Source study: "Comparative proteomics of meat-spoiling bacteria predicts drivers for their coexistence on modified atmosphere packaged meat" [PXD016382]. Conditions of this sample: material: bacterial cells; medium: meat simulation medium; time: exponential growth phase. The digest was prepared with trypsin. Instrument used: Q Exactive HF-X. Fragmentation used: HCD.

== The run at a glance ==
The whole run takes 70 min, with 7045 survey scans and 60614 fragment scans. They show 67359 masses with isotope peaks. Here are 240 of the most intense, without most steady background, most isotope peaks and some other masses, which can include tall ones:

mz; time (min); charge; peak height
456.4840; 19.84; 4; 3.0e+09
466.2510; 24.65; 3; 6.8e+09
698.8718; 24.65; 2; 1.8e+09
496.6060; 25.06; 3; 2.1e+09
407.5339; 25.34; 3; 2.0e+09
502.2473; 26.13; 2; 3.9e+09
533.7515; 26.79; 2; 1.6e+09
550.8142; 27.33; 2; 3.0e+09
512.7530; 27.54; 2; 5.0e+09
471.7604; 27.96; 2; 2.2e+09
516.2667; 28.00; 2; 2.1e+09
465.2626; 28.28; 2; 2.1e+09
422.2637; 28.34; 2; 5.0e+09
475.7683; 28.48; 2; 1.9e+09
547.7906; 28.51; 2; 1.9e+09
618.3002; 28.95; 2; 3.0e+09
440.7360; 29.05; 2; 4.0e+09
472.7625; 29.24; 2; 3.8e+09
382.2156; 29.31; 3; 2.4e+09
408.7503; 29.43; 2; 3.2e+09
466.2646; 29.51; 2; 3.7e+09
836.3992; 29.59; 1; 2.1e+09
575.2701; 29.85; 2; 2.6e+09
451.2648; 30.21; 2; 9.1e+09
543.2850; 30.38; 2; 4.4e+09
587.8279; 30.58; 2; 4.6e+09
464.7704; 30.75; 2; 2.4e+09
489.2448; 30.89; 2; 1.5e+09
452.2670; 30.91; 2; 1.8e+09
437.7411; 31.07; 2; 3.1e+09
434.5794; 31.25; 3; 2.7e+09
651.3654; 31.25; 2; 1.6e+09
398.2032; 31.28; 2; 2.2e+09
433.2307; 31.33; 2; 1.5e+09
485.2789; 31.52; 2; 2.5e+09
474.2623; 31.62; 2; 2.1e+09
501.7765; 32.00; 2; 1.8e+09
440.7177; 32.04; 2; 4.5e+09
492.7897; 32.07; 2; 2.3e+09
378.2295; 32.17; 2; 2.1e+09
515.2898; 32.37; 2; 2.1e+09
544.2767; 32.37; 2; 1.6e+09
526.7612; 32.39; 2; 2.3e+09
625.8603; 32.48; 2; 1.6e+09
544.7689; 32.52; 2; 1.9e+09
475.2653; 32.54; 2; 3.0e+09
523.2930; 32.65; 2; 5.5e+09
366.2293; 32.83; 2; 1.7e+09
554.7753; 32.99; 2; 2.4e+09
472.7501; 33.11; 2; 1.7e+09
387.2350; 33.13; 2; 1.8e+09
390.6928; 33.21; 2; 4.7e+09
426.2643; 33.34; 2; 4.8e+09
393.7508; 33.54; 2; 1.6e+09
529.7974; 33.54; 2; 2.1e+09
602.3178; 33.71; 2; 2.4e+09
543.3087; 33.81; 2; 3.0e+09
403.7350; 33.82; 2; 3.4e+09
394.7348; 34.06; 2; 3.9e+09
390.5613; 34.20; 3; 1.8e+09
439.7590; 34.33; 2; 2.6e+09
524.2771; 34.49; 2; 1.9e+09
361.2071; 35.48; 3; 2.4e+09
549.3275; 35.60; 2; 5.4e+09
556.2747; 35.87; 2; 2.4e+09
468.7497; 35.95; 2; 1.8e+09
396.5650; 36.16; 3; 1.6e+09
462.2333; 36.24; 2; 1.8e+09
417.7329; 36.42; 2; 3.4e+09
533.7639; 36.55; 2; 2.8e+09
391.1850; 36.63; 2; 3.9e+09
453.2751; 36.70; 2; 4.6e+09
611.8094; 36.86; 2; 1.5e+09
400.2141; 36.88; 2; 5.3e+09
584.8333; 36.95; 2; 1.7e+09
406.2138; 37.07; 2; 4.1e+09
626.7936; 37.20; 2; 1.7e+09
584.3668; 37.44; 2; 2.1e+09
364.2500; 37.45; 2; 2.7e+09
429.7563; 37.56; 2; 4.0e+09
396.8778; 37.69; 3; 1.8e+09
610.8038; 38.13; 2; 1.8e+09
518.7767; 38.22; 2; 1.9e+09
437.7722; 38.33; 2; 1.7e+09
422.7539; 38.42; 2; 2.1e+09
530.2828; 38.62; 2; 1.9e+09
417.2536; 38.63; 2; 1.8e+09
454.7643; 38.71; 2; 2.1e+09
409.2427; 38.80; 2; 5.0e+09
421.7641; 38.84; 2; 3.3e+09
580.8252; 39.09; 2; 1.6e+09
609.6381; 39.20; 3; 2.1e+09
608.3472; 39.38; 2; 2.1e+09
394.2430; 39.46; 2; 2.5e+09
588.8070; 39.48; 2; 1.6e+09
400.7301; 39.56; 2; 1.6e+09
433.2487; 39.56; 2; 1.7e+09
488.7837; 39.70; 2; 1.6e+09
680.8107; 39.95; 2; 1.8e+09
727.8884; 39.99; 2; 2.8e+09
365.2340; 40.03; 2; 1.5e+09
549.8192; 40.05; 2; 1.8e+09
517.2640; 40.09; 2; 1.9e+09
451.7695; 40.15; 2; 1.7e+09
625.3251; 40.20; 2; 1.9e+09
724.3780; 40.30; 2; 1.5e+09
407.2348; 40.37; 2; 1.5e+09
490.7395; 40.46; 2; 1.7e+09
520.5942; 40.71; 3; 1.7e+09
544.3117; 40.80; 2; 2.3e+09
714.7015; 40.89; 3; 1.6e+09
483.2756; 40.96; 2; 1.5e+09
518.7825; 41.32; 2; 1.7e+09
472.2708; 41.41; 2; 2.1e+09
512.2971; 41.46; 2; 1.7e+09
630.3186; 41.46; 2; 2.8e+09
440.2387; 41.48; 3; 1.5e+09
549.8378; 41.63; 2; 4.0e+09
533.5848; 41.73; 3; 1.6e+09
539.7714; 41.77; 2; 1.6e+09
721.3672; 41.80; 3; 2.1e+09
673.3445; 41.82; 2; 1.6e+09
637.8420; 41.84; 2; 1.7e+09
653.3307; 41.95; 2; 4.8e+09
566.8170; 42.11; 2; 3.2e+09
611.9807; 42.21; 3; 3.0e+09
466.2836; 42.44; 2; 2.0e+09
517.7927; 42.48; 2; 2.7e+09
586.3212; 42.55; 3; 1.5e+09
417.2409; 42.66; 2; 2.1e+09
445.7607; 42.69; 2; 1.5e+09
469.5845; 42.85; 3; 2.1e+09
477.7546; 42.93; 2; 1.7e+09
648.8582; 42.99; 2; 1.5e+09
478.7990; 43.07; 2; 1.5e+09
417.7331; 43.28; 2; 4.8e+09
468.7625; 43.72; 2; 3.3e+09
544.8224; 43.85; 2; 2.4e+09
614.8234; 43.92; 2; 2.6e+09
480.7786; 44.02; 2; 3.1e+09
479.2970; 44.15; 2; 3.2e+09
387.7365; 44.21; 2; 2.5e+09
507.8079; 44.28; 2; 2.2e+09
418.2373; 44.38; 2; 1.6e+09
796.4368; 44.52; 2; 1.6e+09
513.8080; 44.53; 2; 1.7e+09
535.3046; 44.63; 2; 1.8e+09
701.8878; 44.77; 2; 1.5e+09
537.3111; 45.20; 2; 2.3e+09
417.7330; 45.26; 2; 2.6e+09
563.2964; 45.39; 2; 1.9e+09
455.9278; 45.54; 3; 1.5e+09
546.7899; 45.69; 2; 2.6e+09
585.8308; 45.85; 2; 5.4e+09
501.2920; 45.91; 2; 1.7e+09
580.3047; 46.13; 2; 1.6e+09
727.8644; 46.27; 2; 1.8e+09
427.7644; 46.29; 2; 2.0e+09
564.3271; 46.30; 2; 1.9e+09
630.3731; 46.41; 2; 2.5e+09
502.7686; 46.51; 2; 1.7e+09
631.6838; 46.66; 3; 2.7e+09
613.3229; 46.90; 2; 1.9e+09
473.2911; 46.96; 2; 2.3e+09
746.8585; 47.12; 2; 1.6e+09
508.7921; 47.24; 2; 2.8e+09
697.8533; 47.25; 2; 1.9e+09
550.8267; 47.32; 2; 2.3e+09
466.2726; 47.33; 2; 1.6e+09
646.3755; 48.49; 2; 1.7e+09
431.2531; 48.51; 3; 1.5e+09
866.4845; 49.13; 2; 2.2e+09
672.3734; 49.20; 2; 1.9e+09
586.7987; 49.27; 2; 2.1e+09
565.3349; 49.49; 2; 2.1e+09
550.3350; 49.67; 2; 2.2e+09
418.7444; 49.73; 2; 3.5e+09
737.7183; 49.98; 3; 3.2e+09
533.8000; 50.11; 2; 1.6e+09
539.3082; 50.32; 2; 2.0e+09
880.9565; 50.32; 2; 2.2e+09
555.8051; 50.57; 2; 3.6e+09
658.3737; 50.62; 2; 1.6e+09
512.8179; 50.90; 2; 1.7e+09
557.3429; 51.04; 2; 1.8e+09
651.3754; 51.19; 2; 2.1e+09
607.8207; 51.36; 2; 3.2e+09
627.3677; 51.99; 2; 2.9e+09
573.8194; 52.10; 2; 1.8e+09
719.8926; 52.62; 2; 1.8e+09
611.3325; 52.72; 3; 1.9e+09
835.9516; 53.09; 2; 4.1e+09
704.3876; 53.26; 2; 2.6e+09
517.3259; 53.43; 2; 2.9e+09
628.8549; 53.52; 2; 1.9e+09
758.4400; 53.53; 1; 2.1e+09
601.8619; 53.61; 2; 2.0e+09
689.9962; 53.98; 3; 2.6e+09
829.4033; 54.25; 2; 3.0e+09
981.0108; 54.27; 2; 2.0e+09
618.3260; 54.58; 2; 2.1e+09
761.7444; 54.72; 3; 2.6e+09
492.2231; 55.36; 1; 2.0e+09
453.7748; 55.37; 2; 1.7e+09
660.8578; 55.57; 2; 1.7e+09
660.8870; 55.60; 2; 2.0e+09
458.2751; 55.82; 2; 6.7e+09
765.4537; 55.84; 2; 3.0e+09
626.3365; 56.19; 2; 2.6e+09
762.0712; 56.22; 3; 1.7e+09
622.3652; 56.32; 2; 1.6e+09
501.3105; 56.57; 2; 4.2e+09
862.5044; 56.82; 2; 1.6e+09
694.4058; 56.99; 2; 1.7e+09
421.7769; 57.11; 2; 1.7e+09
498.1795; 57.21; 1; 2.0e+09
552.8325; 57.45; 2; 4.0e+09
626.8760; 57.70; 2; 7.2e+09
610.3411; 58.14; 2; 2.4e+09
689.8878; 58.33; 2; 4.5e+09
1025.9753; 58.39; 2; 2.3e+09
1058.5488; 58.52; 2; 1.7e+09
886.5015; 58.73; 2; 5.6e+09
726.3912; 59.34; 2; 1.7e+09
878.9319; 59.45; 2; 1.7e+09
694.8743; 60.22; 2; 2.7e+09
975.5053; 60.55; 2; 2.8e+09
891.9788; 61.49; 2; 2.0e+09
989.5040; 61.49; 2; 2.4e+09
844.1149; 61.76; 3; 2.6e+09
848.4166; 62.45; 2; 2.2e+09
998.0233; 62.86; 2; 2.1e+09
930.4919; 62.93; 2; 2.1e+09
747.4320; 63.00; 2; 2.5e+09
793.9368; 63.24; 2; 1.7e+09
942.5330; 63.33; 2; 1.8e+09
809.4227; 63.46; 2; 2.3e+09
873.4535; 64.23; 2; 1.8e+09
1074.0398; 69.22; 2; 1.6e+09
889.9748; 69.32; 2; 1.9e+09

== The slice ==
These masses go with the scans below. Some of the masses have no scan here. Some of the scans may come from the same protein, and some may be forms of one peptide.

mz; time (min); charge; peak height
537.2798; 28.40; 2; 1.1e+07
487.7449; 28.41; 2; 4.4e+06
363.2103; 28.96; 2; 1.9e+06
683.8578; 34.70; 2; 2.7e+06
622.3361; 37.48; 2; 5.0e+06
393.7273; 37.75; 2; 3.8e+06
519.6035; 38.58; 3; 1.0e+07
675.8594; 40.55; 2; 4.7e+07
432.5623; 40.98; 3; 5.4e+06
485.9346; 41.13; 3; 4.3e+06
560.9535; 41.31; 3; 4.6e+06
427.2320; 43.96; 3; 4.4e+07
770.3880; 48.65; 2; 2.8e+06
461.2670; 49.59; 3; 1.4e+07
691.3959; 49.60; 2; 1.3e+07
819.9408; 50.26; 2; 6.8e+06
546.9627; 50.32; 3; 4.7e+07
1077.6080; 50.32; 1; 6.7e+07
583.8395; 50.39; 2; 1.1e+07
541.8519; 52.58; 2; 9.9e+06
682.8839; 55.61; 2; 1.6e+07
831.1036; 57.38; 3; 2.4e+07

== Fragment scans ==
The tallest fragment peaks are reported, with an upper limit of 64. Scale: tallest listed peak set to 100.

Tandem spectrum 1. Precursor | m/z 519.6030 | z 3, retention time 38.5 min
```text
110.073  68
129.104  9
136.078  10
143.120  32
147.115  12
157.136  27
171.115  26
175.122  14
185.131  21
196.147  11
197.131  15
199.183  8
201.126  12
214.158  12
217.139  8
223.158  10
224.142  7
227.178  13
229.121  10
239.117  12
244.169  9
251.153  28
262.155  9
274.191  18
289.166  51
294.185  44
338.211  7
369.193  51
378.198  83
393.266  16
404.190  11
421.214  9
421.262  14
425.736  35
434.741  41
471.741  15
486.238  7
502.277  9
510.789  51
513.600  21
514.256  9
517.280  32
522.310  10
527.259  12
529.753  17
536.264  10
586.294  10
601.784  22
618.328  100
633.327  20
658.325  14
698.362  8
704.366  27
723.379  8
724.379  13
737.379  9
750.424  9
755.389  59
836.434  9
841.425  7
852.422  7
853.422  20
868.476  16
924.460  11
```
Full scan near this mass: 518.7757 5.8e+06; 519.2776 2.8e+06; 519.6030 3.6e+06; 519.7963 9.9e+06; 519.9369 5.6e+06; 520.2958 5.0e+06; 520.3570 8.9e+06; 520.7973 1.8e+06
Sequences that fit: {"QLLMETHATEEVR": 0.99}
From: tRNA-dihydrouridine synthase (C122C_1260, A0ABM9V045)
What each peak is:
- 110.073: immonium H
- 175.122: y1
- 214.158: a2
- 224.142: b2-H2O
- 274.191: y2
- 338.211: b3-NH3
- 421.214: y7++
- 471.741: y8++
- 513.600: precursor-H2O+++
- 527.259: y9-H2O++
- 536.264: y9++
- 601.784: y10++
- 633.327: y5
- 658.325: y11++
- 698.362: b6-H2O
- 704.366: y6
- 841.425: y7

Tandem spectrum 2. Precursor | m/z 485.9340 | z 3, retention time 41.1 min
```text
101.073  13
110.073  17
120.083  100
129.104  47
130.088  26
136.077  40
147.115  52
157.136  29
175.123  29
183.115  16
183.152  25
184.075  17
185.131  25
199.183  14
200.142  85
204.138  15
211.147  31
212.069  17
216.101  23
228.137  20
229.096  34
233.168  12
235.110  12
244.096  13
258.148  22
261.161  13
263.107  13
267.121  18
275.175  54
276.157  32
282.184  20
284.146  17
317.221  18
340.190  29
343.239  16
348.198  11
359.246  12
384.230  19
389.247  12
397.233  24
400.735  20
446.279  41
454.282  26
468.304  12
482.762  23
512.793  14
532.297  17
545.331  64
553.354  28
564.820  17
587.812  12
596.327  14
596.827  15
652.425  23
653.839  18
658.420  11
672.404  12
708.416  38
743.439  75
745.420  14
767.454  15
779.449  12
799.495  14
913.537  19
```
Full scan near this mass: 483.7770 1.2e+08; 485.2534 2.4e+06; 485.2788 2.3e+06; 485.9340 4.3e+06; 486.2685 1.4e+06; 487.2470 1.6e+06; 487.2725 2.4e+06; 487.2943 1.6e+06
Sequences that fit: {"NNVSQNFVVHGLK": 0.99}
From: histidine kinase (C122C_0469, A0ABM9V4E6)
What each peak is:
- 101.073: immonium Q
- 110.073: immonium H
- 120.083: immonium F
- 129.104: y1-H2O
- 130.088: y1-NH3
- 147.115: y1
- 212.069: b2-NH3
- 229.096: b2
- 317.221: y3
- 454.282: y4
- 512.793: y9-NH3++
- 553.354: y5
- 564.820: y10++
- 652.425: y6
- 799.495: y7
- 913.537: y8

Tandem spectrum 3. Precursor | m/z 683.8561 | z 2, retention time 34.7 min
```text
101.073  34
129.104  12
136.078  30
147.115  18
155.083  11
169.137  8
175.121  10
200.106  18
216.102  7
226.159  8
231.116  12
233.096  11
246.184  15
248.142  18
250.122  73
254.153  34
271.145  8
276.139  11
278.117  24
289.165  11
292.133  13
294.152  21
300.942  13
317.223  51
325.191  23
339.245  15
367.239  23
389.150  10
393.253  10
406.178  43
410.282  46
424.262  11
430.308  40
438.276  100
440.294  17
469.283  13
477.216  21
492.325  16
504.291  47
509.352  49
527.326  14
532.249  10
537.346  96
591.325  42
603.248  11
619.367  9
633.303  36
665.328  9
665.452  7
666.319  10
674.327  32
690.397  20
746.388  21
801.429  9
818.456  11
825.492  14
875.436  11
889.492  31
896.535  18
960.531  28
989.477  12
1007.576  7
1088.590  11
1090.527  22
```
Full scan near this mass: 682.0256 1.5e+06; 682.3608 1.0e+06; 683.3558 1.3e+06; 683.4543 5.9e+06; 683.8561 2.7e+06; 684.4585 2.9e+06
Sequences that fit: {"NYQAAQVSPIM[Oxidation]K picked at isotope +1": 0.99}
From: Cold shock protein (C122C_0348, A0A9Q3SXG9)
What each peak is:
- 101.073: immonium Q
- 129.104: y1-H2O
- 136.078: immonium Y
- 147.115: y1
- 250.122: a2
- 271.145: int(QAA)
- 278.117: b2
- 294.152: y2
- 389.150: b3-NH3
- 406.178: b3
- 440.294: y4-CH4SO
- 477.216: b4
- 504.291: y4
- 527.326: y5-CH4SO
- 591.325: y5
- 690.397: y6
- 801.429: y7-NH3
- 818.456: y7
- 825.492: y8-CH4SO
- 889.492: y8
- 896.535: y9-CH4SO
- 960.531: y9
- 1088.590: y10

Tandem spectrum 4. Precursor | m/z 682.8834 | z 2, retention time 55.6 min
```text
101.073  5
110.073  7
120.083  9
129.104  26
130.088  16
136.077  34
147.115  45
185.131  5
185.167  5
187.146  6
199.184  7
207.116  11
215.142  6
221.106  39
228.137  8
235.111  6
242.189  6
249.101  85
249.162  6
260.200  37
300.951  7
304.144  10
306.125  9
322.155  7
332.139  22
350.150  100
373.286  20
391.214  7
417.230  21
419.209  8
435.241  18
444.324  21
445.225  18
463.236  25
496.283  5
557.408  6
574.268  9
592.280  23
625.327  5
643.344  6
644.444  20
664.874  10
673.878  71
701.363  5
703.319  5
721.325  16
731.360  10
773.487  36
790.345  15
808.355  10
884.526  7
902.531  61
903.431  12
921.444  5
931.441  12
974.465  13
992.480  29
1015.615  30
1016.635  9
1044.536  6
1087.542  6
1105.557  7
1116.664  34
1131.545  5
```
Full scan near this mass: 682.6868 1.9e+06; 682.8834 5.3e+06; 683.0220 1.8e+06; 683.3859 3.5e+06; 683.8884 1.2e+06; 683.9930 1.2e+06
Sequences that fit: {"[Gln->pyro-Glu]-QHTLEESIALLK": 0.99}
From: tRNA-dihydrouridine synthase (C122C_1260, A0ABM9V045)
What each peak is:
- 101.073: immonium Q
- 110.073: immonium H
- 129.104: y1-H2O
- 130.088: y1-NH3
- 147.115: y1
- 185.131: int(IA)
- 187.146: int(TL-CO)
- 215.142: int(TL)
- 221.106: a2
- 242.189: y2-H2O
- 249.101: b2
- 260.200: y2
- 322.155: a3
- 332.139: b3-H2O
- 350.150: b3
- 373.286: y3
- 435.241: a4
- 444.324: y4
- 445.225: b4-H2O
- 463.236: b4
- 557.408: y5
- 574.268: b5-H2O
- 592.280: b5
- 644.444: y6
- 673.878: precursor-H2O++
- 703.319: b6-H2O
- 721.325: b6
- 773.487: y7
- 790.345: b7-H2O
- 808.355: b7
- 884.526: y8-H2O
- 902.531: y8
- 903.431: b8-H2O
- 921.444: b8
- 974.465: b9-H2O
- 992.480: b9
- 1015.615: y9
- 1105.557: b10
- 1116.664: y10

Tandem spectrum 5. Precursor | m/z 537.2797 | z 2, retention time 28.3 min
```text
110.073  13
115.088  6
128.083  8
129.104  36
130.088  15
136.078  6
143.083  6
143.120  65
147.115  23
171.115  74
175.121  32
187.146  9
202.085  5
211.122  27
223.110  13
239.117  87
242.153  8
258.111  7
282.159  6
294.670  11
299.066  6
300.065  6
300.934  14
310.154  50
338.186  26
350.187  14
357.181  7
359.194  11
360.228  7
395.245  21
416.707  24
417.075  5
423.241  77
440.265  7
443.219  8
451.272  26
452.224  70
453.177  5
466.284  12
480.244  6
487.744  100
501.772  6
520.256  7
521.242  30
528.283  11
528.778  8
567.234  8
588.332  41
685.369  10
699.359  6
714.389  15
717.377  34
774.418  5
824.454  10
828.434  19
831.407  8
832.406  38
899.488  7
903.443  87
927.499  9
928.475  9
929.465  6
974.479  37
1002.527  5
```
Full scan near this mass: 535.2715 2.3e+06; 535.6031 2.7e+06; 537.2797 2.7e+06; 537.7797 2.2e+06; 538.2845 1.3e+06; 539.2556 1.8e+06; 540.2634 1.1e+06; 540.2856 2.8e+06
Sequences that fit: {"VAADEHIYR": 0.99}
From: tRNA-dihydrouridine synthase (C122C_1260, A0ABM9V045)
What each peak is:
- 110.073: immonium H
- 115.088: int(AA-CO)
- 136.078: immonium Y
- 143.083: int(AA)
- 143.120: a2
- 171.115: b2
- 175.121: y1
- 242.153: b3
- 258.111: int(AAD)
- 294.670: y4++
- 338.186: y2
- 350.187: y5-H2O++
- 357.181: b4
- 359.194: y5++
- 416.707: y6++
- 443.219: y7-H2O++
- 451.272: y3
- 452.224: y7++
- 453.177: int(ADEH)
- 487.744: y8++
- 588.332: y4
- 699.359: y5-H2O
- 717.377: y5
- 832.406: y6
- 903.443: y7
- 974.479: y8
Probably mixed in: LRSEIDNVK/2 at m/z 537.31, with y1 147.115, y3 360.228, b6 714.389, b7 828.434, b8 927.499

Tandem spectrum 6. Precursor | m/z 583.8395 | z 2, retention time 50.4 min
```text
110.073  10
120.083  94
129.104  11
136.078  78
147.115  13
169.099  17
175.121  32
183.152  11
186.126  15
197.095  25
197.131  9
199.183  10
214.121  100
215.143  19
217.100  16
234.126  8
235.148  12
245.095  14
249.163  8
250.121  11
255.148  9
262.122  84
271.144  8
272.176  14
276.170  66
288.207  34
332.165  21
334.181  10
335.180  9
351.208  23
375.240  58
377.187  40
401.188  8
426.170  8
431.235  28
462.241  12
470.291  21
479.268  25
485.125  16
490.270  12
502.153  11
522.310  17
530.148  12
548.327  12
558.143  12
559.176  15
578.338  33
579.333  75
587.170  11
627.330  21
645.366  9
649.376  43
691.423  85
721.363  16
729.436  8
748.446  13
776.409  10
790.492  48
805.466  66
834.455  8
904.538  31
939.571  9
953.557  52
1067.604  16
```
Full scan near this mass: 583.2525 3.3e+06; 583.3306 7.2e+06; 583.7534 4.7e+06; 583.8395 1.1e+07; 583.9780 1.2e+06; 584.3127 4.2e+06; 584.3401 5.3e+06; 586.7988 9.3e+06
Sequences that fit: {"VNYVLVQGFK": 0.99}
From: Cold shock protein (C122C_0348, A0A9Q3SXG9)
What each peak is:
- 120.083: immonium F
- 129.104: y1-H2O
- 136.078: immonium Y
- 147.115: y1
- 186.126: a2
- 197.095: b2-NH3
- 214.121: b2
- 334.181: y3-NH3
- 351.208: y3
- 377.187: b3
- 462.241: y4-NH3
- 479.268: y4
- 490.270: int(NYVL)
- 578.338: y5
- 691.423: y6
- 790.492: y7
- 953.557: y8
- 1067.604: y9

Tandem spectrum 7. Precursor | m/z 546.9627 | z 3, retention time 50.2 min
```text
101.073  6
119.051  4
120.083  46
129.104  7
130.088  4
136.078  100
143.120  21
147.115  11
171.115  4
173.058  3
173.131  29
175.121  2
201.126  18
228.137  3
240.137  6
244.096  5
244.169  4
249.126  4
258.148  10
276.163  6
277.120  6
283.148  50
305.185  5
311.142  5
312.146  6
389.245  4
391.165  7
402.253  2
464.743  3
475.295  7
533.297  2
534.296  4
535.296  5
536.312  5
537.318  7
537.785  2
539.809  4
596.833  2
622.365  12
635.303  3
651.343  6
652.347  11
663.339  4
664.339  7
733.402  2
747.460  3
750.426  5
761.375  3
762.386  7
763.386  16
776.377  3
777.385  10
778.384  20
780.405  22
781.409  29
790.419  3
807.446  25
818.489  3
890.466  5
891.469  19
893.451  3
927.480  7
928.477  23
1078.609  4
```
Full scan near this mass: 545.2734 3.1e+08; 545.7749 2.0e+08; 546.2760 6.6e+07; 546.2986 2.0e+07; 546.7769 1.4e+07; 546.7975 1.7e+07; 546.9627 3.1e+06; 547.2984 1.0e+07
Sequences that fit: {"GIFENPYAFEVKPK": 0.90}
From: tRNA-dihydrouridine synthase (C122C_1260, A0ABM9V045)
What each peak is:
- 120.083: immonium F
- 129.104: y1-H2O
- 130.088: y1-NH3
- 136.078: immonium Y
- 143.120: a2
- 147.115: y1
- 171.115: b2
- 244.169: y2
- 391.165: int(FEN)
- 539.809: y9++
- 596.833: y10++
- 652.347: y11-H2O++
- 818.489: y7
- 1078.609: y9

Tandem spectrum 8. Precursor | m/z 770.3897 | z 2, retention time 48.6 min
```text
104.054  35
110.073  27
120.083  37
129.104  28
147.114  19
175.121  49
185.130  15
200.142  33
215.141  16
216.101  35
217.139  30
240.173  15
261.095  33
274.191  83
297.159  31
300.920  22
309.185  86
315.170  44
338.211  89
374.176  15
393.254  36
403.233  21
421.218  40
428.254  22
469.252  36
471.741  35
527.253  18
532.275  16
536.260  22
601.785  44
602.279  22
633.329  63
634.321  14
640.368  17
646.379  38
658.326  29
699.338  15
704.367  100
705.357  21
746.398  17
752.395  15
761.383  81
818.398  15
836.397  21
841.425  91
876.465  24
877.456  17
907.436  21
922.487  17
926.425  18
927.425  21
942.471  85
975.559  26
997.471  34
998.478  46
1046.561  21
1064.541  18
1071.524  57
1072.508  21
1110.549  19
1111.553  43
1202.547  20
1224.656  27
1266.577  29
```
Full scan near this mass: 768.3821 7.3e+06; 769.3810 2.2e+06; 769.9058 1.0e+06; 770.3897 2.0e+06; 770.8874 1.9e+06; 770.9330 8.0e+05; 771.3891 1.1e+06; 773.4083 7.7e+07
Compared with scan 1, this peptide measures about 17.02 Da lighter. The peaks in common include scan 1's y5, y6, y7, y7++, y8++, y9++, y10++ and y11++.
Sequences that fit: {"[Gln->pyro-Glu]-QLLMETHATEEVR": 0.99}
From: tRNA-dihydrouridine synthase (C122C_1260, A0ABM9V045)
What each peak is:
- 104.054: immonium M
- 110.073: immonium H
- 175.121: y1
- 261.095: int(ME)
- 274.191: y2
- 338.211: b3
- 374.176: int(LME)
- 403.233: y3
- 421.218: y7++
- 469.252: b4
- 471.741: y8++
- 527.253: y9-H2O++
- 532.275: y4
- 536.260: y9++
- 601.785: y10++
- 633.329: y5
- 658.326: y11++
- 699.338: b6
- 704.367: y6
- 761.383: precursor-H2O++
- 818.398: b7-H2O
- 836.397: b7
- 841.425: y7
- 907.436: b8
- 942.471: y8
- 1071.524: y9
- 1202.547: y10
- 1266.577: b11

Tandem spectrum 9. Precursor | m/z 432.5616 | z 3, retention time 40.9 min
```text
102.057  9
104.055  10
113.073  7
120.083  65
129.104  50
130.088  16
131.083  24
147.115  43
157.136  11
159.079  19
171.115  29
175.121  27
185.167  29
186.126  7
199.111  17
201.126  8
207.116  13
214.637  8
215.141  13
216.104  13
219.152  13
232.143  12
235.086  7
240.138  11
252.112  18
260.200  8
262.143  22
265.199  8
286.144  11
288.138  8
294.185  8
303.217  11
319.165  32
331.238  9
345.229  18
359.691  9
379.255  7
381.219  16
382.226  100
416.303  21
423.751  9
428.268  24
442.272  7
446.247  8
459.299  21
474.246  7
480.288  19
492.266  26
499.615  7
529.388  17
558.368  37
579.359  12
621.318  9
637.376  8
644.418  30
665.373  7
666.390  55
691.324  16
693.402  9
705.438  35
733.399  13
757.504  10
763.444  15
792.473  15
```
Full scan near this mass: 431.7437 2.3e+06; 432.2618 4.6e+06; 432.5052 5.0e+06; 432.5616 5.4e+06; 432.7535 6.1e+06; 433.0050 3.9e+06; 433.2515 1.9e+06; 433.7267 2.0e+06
Sequences that fit: {"NHPGIDGIM[Oxidation]IGR": 0.90}
From: tRNA-dihydrouridine synthase (C122C_1260, A0ABM9V045)
What each peak is:
- 104.055: immonium M
- 175.121: y1
- 232.143: y2
- 235.086: b2-NH3
- 252.112: b2
- 345.229: y3
- 428.268: y4-CH4SO
- 492.266: y4
- 691.324: b7
Probably mixed in: VLEKNEQELDILKR/4 at m/z 432.50, with y2 303.217, y3 416.303, y4 529.388, y5 644.418, y6 757.504

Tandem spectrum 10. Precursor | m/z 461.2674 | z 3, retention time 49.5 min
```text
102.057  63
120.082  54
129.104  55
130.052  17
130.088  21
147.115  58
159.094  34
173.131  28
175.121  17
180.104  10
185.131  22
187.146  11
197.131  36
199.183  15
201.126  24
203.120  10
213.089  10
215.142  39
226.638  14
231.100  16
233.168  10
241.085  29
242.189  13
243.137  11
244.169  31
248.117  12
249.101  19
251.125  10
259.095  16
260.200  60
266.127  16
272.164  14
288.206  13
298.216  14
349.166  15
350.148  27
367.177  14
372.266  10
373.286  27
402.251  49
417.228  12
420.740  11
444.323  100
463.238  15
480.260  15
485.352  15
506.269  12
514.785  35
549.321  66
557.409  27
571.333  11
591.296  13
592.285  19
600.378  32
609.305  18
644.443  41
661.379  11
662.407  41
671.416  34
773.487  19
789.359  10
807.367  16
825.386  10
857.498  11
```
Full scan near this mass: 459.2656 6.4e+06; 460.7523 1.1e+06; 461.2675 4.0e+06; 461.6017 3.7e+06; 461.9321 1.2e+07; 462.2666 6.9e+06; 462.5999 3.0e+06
Relative to scan 4, this peptide measures about 17.03 Da heavier. Shared peaks include that scan's y1, y2, y3, y4, y5, y6 and y7. Moved by the same mass: scan 4's b2 to 266.127, b3 to 367.177, b4 to 480.260, b5 to 609.305, b7 to 825.386.
Sequences that fit: {"QHTLEESIALLK": 0.99}
From: tRNA-dihydrouridine synthase (C122C_1260, A0ABM9V045)
What each peak is:
- 102.057: immonium E
- 129.104: y1-H2O
- 130.088: y1-NH3
- 147.115: y1
- 187.146: y3++
- 242.189: y2-H2O
- 248.117: b2-H2O
- 249.101: b2-NH3
- 260.200: y2
- 266.127: b2
- 272.164: int(SIA)
- 298.216: int(IAL)
- 349.166: b3-H2O
- 350.148: b3-NH3
- 367.177: b3
- 373.286: y3
- 444.323: y4
- 463.238: b4-NH3
- 480.260: b4
- 557.409: y5
- 591.296: b5-H2O
- 592.285: b5-NH3
- 609.305: b5
- 644.443: y6
- 773.487: y7
- 807.367: b7-H2O
- 825.386: b7

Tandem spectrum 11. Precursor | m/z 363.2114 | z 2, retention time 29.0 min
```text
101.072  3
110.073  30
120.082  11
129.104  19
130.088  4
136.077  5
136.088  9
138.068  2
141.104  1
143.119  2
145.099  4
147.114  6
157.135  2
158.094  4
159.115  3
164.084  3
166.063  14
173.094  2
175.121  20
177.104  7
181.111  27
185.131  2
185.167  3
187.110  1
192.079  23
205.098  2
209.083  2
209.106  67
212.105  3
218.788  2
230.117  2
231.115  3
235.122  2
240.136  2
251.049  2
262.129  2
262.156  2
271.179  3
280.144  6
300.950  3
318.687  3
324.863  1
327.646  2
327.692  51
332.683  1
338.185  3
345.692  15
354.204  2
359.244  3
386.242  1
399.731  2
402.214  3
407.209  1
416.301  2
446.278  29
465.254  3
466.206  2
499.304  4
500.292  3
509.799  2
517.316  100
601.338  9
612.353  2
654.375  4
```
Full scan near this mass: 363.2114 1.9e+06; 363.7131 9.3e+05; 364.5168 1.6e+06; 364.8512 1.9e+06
Sequences that fit: {"AHASALR": 0.98}
From: tRNA-dihydrouridine synthase (C122C_1260, A0ABM9V045)
What each peak is:
- 110.073: immonium H
- 157.135: int(AL-CO)
- 158.094: y1-NH3
- 175.121: y1
- 181.111: a2
- 185.131: int(AL)
- 209.106: b2
- 212.105: int(ASA-H2O)
- 230.117: int(ASA)
- 271.179: y2-NH3
- 280.144: b3
- 318.687: y6-H2O++
- 327.692: y6++
- 354.204: precursor-H2O++
- 359.244: y3
- 446.278: y4
- 499.304: y5-H2O
- 500.292: y5-NH3
- 517.316: y5
- 654.375: y6

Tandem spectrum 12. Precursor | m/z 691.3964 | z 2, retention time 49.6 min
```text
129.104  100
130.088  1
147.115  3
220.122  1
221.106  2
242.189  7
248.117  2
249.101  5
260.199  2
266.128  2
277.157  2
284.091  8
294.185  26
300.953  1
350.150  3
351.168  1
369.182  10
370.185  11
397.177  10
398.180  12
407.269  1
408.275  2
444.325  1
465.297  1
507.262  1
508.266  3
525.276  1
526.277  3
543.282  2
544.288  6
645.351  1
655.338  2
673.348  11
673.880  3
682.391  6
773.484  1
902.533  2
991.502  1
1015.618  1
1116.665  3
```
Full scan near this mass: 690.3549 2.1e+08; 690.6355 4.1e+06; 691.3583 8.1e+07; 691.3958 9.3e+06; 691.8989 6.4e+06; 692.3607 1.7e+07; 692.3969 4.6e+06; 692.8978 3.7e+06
Same neutral mass as scan 10, at another charge and at about the same time. The peaks in common include scan 10's b2, y1, y2, y4 and y7.
Sequences that fit: {"QHTLEESIALLK": 0.90}
From: tRNA-dihydrouridine synthase (C122C_1260, A0ABM9V045)
What each peak is:
- 129.104: y1-H2O
- 130.088: y1-NH3
- 147.115: y1
- 242.189: y2-H2O
- 248.117: b2-H2O
- 249.101: b2-NH3
- 260.199: y2
- 266.128: b2
- 350.150: b3-NH3
- 444.325: y4
- 682.391: precursor-H2O++
- 773.484: y7
- 902.533: y8
- 991.502: b9-H2O
- 1015.618: y9
- 1116.665: y10

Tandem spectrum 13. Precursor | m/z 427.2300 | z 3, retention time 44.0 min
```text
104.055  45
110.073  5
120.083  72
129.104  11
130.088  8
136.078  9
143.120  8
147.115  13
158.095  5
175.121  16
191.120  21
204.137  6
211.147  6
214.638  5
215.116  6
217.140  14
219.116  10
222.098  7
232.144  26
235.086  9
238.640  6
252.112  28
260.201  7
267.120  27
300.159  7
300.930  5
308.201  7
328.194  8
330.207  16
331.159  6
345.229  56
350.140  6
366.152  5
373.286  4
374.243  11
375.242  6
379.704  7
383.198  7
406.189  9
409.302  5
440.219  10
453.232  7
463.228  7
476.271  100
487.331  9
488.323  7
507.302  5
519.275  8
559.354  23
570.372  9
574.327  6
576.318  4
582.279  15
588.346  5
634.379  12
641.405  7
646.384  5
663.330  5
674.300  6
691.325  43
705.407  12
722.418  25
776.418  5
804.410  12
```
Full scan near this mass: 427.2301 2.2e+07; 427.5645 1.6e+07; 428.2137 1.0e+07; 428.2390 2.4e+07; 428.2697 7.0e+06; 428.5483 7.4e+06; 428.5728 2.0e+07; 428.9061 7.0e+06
Relative to scan 9, this peptide measures about 15.99 Da lighter. Recurring here: that scan's b2, b7, y1, y2 and y3. Moved by the same mass: that scan's y4 to 476.271.
Sequences that fit: {"NHPGIDGIMIGR": 0.99}
From: tRNA-dihydrouridine synthase (C122C_1260, A0ABM9V045)
What each peak is:
- 104.055: immonium M
- 110.073: immonium H
- 158.095: y1-NH3
- 175.121: y1
- 215.116: y2-NH3
- 232.144: y2
- 235.086: b2-NH3
- 238.640: y4++
- 252.112: b2
- 331.159: b3-H2O
- 345.229: y3
- 383.198: int(PGID)
- 406.189: b4
- 440.219: int(PGIDG)
- 476.271: y4
- 519.275: b5
- 646.384: y6
- 663.330: a7
- 674.300: b7-NH3
- 691.325: b7
- 776.418: a8
- 804.410: b8
Probably mixed in: FAM[Oxidation]IGLGK/2 at m/z 426.74, with y1 147.115, y2 204.137, b2 219.116, b3 366.152, y4 374.243, y5 487.331, y7 705.407

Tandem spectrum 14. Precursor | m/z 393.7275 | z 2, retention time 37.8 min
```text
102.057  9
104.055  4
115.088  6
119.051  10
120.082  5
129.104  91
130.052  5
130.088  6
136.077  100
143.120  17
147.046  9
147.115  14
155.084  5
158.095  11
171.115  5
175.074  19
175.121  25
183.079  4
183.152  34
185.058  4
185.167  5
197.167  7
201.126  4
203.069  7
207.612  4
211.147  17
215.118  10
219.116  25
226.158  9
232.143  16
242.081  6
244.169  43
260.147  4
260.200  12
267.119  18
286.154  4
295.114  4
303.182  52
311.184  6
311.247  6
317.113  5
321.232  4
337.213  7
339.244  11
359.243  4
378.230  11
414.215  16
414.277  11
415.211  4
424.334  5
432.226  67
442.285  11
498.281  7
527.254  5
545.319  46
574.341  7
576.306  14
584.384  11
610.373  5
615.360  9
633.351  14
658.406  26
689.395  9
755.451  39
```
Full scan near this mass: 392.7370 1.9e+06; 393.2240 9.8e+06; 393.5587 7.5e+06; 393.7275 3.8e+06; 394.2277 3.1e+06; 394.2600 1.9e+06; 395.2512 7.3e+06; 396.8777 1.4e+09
Sequences that fit: {"DSGIGIPK": 0.90}
From: histidine kinase (C122C_0469, A0ABM9V4E6)
What each peak is:
- 129.104: y1-H2O
- 130.088: y1-NH3
- 147.115: y1
- 175.074: a2
- 185.058: b2-H2O
- 203.069: b2
- 226.158: y2-H2O
- 242.081: b3-H2O
- 244.169: y2
- 339.244: y3-H2O
- 414.277: y4
- 584.384: y6

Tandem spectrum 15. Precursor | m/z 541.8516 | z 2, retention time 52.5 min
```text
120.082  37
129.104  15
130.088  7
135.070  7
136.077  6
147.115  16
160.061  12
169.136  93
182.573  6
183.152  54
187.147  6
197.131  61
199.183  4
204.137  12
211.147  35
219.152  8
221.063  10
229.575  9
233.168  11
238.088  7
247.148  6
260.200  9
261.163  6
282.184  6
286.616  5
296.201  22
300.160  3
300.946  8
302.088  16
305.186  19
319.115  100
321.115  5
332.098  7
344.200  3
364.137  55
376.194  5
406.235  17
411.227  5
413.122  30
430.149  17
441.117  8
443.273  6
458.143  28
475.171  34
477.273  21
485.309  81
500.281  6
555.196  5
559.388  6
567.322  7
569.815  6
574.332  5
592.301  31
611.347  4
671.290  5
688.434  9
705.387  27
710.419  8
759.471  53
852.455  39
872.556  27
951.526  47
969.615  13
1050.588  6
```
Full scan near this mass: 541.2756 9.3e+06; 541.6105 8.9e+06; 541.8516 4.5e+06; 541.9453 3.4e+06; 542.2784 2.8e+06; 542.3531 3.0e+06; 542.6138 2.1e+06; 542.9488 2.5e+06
Sequences that fit: {"IPIAESLVIK": 0.99}
From: histidine kinase (C122C_0469, A0ABM9V4E6)
What each peak is:
- 129.104: y1-H2O
- 130.088: y1-NH3
- 147.115: y1
- 183.152: a2
- 211.147: b2
- 260.200: y2
- 282.184: int(PIA)
- 411.227: int(PIAE)
- 485.309: y9++
- 559.388: y5
- 611.347: b6
- 688.434: y6
- 759.471: y7
- 872.556: y8
- 969.615: y9

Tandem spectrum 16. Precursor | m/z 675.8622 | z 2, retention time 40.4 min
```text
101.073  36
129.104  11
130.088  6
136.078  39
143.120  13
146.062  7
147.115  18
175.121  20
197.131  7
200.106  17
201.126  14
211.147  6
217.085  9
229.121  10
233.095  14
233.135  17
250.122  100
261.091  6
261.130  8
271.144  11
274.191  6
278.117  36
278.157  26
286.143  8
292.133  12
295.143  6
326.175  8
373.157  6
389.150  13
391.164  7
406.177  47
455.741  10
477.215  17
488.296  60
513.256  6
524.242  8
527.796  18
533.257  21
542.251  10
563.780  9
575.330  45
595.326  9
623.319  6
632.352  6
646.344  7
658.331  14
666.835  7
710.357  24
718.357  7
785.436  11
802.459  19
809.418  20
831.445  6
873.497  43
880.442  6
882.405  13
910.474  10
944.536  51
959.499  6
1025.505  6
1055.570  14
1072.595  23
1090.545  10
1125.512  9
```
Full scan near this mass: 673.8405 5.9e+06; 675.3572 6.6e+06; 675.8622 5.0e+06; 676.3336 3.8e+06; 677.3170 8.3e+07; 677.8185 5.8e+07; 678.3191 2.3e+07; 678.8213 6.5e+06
Sequences that fit: {"NYQAAQVSPIMK picked at isotope +1": 0.99}
From: Cold shock protein (C122C_0348, A0A9Q3SXG9)
What each peak is:
- 101.073: immonium Q
- 129.104: y1-H2O
- 130.088: y1-NH3
- 136.078: immonium Y
- 147.115: y1
- 200.106: int(QA)
- 211.147: int(PI)
- 250.122: a2
- 261.091: b2-NH3
- 261.130: y2-NH3
- 271.144: int(QAA)
- 278.117: b2
- 278.157: y2
- 292.133: int(YQ)
- 389.150: b3-NH3
- 406.177: b3
- 477.215: b4
- 488.296: y4
- 527.796: y10-H2O++
- 575.330: y5
- 785.436: y7-NH3
- 802.459: y7
- 873.497: y8
- 944.536: y9
- 1055.570: y10-NH3
- 1072.595: y10

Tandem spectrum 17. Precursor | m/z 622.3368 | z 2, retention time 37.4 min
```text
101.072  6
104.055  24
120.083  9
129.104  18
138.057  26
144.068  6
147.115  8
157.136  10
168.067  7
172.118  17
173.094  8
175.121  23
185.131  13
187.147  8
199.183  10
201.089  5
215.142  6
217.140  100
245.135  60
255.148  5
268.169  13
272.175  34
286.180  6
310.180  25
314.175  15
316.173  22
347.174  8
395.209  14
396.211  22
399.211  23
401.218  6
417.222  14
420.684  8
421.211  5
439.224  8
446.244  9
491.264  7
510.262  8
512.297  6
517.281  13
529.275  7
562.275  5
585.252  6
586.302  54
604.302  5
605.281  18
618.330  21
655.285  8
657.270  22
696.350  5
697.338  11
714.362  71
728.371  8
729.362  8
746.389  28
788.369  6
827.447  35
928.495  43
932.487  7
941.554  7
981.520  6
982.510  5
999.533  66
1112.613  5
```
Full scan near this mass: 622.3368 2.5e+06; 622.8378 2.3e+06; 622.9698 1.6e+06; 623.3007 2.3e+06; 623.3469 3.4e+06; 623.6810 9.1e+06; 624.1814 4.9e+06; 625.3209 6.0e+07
Sequences that fit: {"MLATIQGQEPR": 0.99}
From: histidine kinase (C122C_0469, A0ABM9V4E6)
What each peak is:
- 101.072: immonium Q
- 104.055: immonium M
- 157.136: int(LA-CO)
- 173.094: int(AT)
- 175.121: y1
- 185.131: int(LA)
- 187.147: int(TI-CO)
- 215.142: int(TI)
- 217.140: a2
- 245.135: b2
- 255.148: y2-NH3
- 268.169: int(LAT-H2O)
- 272.175: y2
- 286.180: int(LAT)
- 316.173: b3
- 399.211: b4-H2O
- 401.218: y3
- 417.222: b4
- 491.264: y9-H2O++
- 512.297: b5-H2O
- 529.275: y4
- 586.302: y5
- 696.350: y6-H2O
- 697.338: y6-NH3
- 714.362: y6
- 827.447: y7
- 928.495: y8
- 981.520: y9-H2O
- 982.510: y9-NH3
- 999.533: y9
- 1112.613: y10

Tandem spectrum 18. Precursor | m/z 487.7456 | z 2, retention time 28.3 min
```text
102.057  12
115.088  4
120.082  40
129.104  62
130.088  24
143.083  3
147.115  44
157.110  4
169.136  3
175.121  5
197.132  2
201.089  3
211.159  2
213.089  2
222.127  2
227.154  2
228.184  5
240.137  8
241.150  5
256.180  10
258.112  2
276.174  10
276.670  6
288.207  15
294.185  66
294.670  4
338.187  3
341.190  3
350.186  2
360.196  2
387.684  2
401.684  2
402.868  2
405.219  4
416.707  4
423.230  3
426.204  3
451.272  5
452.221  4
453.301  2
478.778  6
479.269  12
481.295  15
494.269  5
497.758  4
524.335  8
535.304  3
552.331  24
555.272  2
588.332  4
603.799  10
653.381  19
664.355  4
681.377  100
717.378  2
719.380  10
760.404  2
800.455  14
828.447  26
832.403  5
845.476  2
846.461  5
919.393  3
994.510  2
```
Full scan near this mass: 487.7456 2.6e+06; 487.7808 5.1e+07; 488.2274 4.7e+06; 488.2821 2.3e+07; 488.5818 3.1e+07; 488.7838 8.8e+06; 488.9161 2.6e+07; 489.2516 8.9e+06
Against scan 5, the neutral mass is about 99.07 Da lighter. The two peak together, so the shorter may have broken off the longer in the ion source. The peaks in common include that scan's y2, y3, y4, y4++, y5, y6, y6++ and y7++. Shifted by that mass: that scan's b3 to 143.083 (b2 here), b4 to 258.112 (b3 here).
Sequences that fit: {"AADEHIYR": 0.90}
From: tRNA-dihydrouridine synthase (C122C_1260, A0ABM9V045)
What each peak is:
- 102.057: immonium E
- 115.088: a2
- 143.083: b2
- 157.110: y1-H2O
- 175.121: y1
- 258.112: b3
- 294.670: y4++
- 338.187: y2
- 350.186: y5-H2O++
- 416.707: y6++
- 451.272: y3
- 452.221: y7++
- 588.332: y4
- 717.378: y5
- 832.403: y6

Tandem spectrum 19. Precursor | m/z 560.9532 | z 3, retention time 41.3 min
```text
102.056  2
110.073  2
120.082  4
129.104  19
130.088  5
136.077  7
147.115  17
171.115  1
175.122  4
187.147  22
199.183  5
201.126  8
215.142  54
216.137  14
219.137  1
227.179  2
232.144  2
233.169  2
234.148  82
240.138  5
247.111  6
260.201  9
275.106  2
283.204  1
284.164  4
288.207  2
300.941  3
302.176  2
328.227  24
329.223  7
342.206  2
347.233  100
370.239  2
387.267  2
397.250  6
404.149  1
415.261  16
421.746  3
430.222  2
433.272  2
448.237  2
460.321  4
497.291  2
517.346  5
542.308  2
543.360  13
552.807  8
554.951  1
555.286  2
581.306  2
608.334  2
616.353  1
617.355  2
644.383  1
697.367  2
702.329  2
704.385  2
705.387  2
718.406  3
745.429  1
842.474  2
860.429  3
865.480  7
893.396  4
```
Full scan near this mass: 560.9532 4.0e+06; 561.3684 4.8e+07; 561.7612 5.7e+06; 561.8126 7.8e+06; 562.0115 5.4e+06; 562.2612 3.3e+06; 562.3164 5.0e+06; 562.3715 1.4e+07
Sequences that fit: {"QYEVSTLYHQGDLK": 0.85}
From: histidine kinase (C122C_0469, A0ABM9V4E6)
What each peak is:
- 102.056: immonium E
- 110.073: immonium H
- 129.104: y1-H2O
- 130.088: y1-NH3
- 136.077: immonium Y
- 147.115: y1
- 260.201: y2
- 275.106: b2-NH3
- 404.149: b3-NH3
- 554.951: precursor-H2O+++
- 555.286: precursor-H2O+++ isotope
- 581.306: y10++
- 697.367: y6
- 702.329: b12-H2O++
- 860.429: y7

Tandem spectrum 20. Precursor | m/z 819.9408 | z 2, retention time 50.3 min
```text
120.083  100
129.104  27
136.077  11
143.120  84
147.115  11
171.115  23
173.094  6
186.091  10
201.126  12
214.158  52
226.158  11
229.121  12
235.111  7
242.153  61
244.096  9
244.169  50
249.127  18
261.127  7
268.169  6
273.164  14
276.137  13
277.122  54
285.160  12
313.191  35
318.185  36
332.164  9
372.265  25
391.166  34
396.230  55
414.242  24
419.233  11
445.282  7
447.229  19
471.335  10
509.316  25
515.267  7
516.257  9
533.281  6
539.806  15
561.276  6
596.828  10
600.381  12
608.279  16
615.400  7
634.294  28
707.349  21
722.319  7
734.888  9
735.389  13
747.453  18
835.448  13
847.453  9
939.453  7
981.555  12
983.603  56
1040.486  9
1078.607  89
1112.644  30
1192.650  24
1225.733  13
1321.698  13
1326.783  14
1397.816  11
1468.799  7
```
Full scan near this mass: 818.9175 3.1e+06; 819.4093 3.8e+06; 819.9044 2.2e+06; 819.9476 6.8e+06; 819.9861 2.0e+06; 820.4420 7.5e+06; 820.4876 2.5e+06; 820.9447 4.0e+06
The same neutral mass as scan 7, at another charge and at about the same time. The peaks in common include that scan's b2, y1, y2, y9, y9++ and y10++.
Sequences that fit: {"GIFENPYAFEVKPK": 0.99}
From: tRNA-dihydrouridine synthase (C122C_1260, A0ABM9V045)
What each peak is:
- 120.083: immonium F
- 129.104: y1-H2O
- 136.077: immonium Y
- 143.120: a2
- 147.115: y1
- 171.115: b2
- 201.126: int(EV-CO)
- 226.158: y2-H2O
- 229.121: int(EV)
- 235.111: int(YA)
- 244.096: int(EN)
- 244.169: y2
- 249.127: int(FE-CO)
- 261.127: int(PY)
- 277.122: int(FE)
- 318.185: b3
- 332.164: int(PYA)
- 372.265: y3
- 391.166: int(FEN)
- 419.233: a4
- 447.229: b4
- 471.335: y4
- 533.281: a5
- 539.806: y9++
- 561.276: b5
- 596.828: y10++
- 600.381: y5
- 608.279: int(PYAFE)
- 707.349: int(PYAFEV)
- 734.888: y12++
- 735.389: y12++ isotope
- 747.453: y6
- 981.555: y8
- 1078.607: y9
- 1192.650: y10
- 1321.698: y11

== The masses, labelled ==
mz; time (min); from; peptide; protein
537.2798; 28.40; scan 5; VAADEHIYR; tRNA-dihydrouridine synthase (A0ABM9V045)
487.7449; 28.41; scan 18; AADEHIYR; tRNA-dihydrouridine synthase (A0ABM9V045)
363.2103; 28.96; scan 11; AHASALR; tRNA-dihydrouridine synthase (A0ABM9V045)
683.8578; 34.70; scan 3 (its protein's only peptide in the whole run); NYQAAQVSPIM[Oxidation]K picked at isotope +1; Cold shock protein (A0A9Q3SXG9) (rests on one peptide)
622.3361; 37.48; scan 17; MLATIQGQEPR; histidine kinase (A0ABM9V4E6)
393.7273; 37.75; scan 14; DSGIGIPK; histidine kinase (A0ABM9V4E6)
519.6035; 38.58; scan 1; QLLMETHATEEVR; tRNA-dihydrouridine synthase (A0ABM9V045)
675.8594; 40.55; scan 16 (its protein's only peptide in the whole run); NYQAAQVSPIMK picked at isotope +1; Cold shock protein (A0A9Q3SXG9) (rests on one peptide)
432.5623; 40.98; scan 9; NHPGIDGIM[Oxidation]IGR; tRNA-dihydrouridine synthase (A0ABM9V045)
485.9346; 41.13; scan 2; NNVSQNFVVHGLK; histidine kinase (A0ABM9V4E6)
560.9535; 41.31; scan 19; QYEVSTLYHQGDLK; histidine kinase (A0ABM9V4E6)
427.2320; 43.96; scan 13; NHPGIDGIMIGR; tRNA-dihydrouridine synthase (A0ABM9V045)
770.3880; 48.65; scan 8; [Gln->pyro-Glu]-QLLMETHATEEVR; tRNA-dihydrouridine synthase (A0ABM9V045)
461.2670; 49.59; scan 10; QHTLEESIALLK; tRNA-dihydrouridine synthase (A0ABM9V045)
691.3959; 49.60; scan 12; QHTLEESIALLK; tRNA-dihydrouridine synthase (A0ABM9V045)
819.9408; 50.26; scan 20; GIFENPYAFEVKPK; tRNA-dihydrouridine synthase (A0ABM9V045)
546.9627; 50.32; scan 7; GIFENPYAFEVKPK; tRNA-dihydrouridine synthase (A0ABM9V045)
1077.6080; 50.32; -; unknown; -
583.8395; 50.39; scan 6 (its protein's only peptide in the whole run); VNYVLVQGFK; Cold shock protein (A0A9Q3SXG9) (rests on one peptide)
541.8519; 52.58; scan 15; IPIAESLVIK; histidine kinase (A0ABM9V4E6)
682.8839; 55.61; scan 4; [Gln->pyro-Glu]-QHTLEESIALLK; tRNA-dihydrouridine synthase (A0ABM9V045)
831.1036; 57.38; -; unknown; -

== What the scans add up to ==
- Scans 1, 4, 5, 7, 8, 9, 10, 11, 12, 13, 18 and 20: 7 peptides of tRNA-dihydrouridine synthase (C122C_1260, A0ABM9V045). These scans cover residues 240-277, 310-329 and 343-351 of its 375 residues.
- Scans 2, 14, 15, 17 and 19: 5 peptides of histidine kinase (C122C_0469, A0ABM9V4E6). These scans cover residues 69-79, 155-164, 196-209, 330-342 and 383-390 of its 451 residues.
- Scans 3, 6 and 16: 2 peptides of Cold shock protein (C122C_0348, A0A9Q3SXG9). These scans cover residues 48-69 of its 74 residues.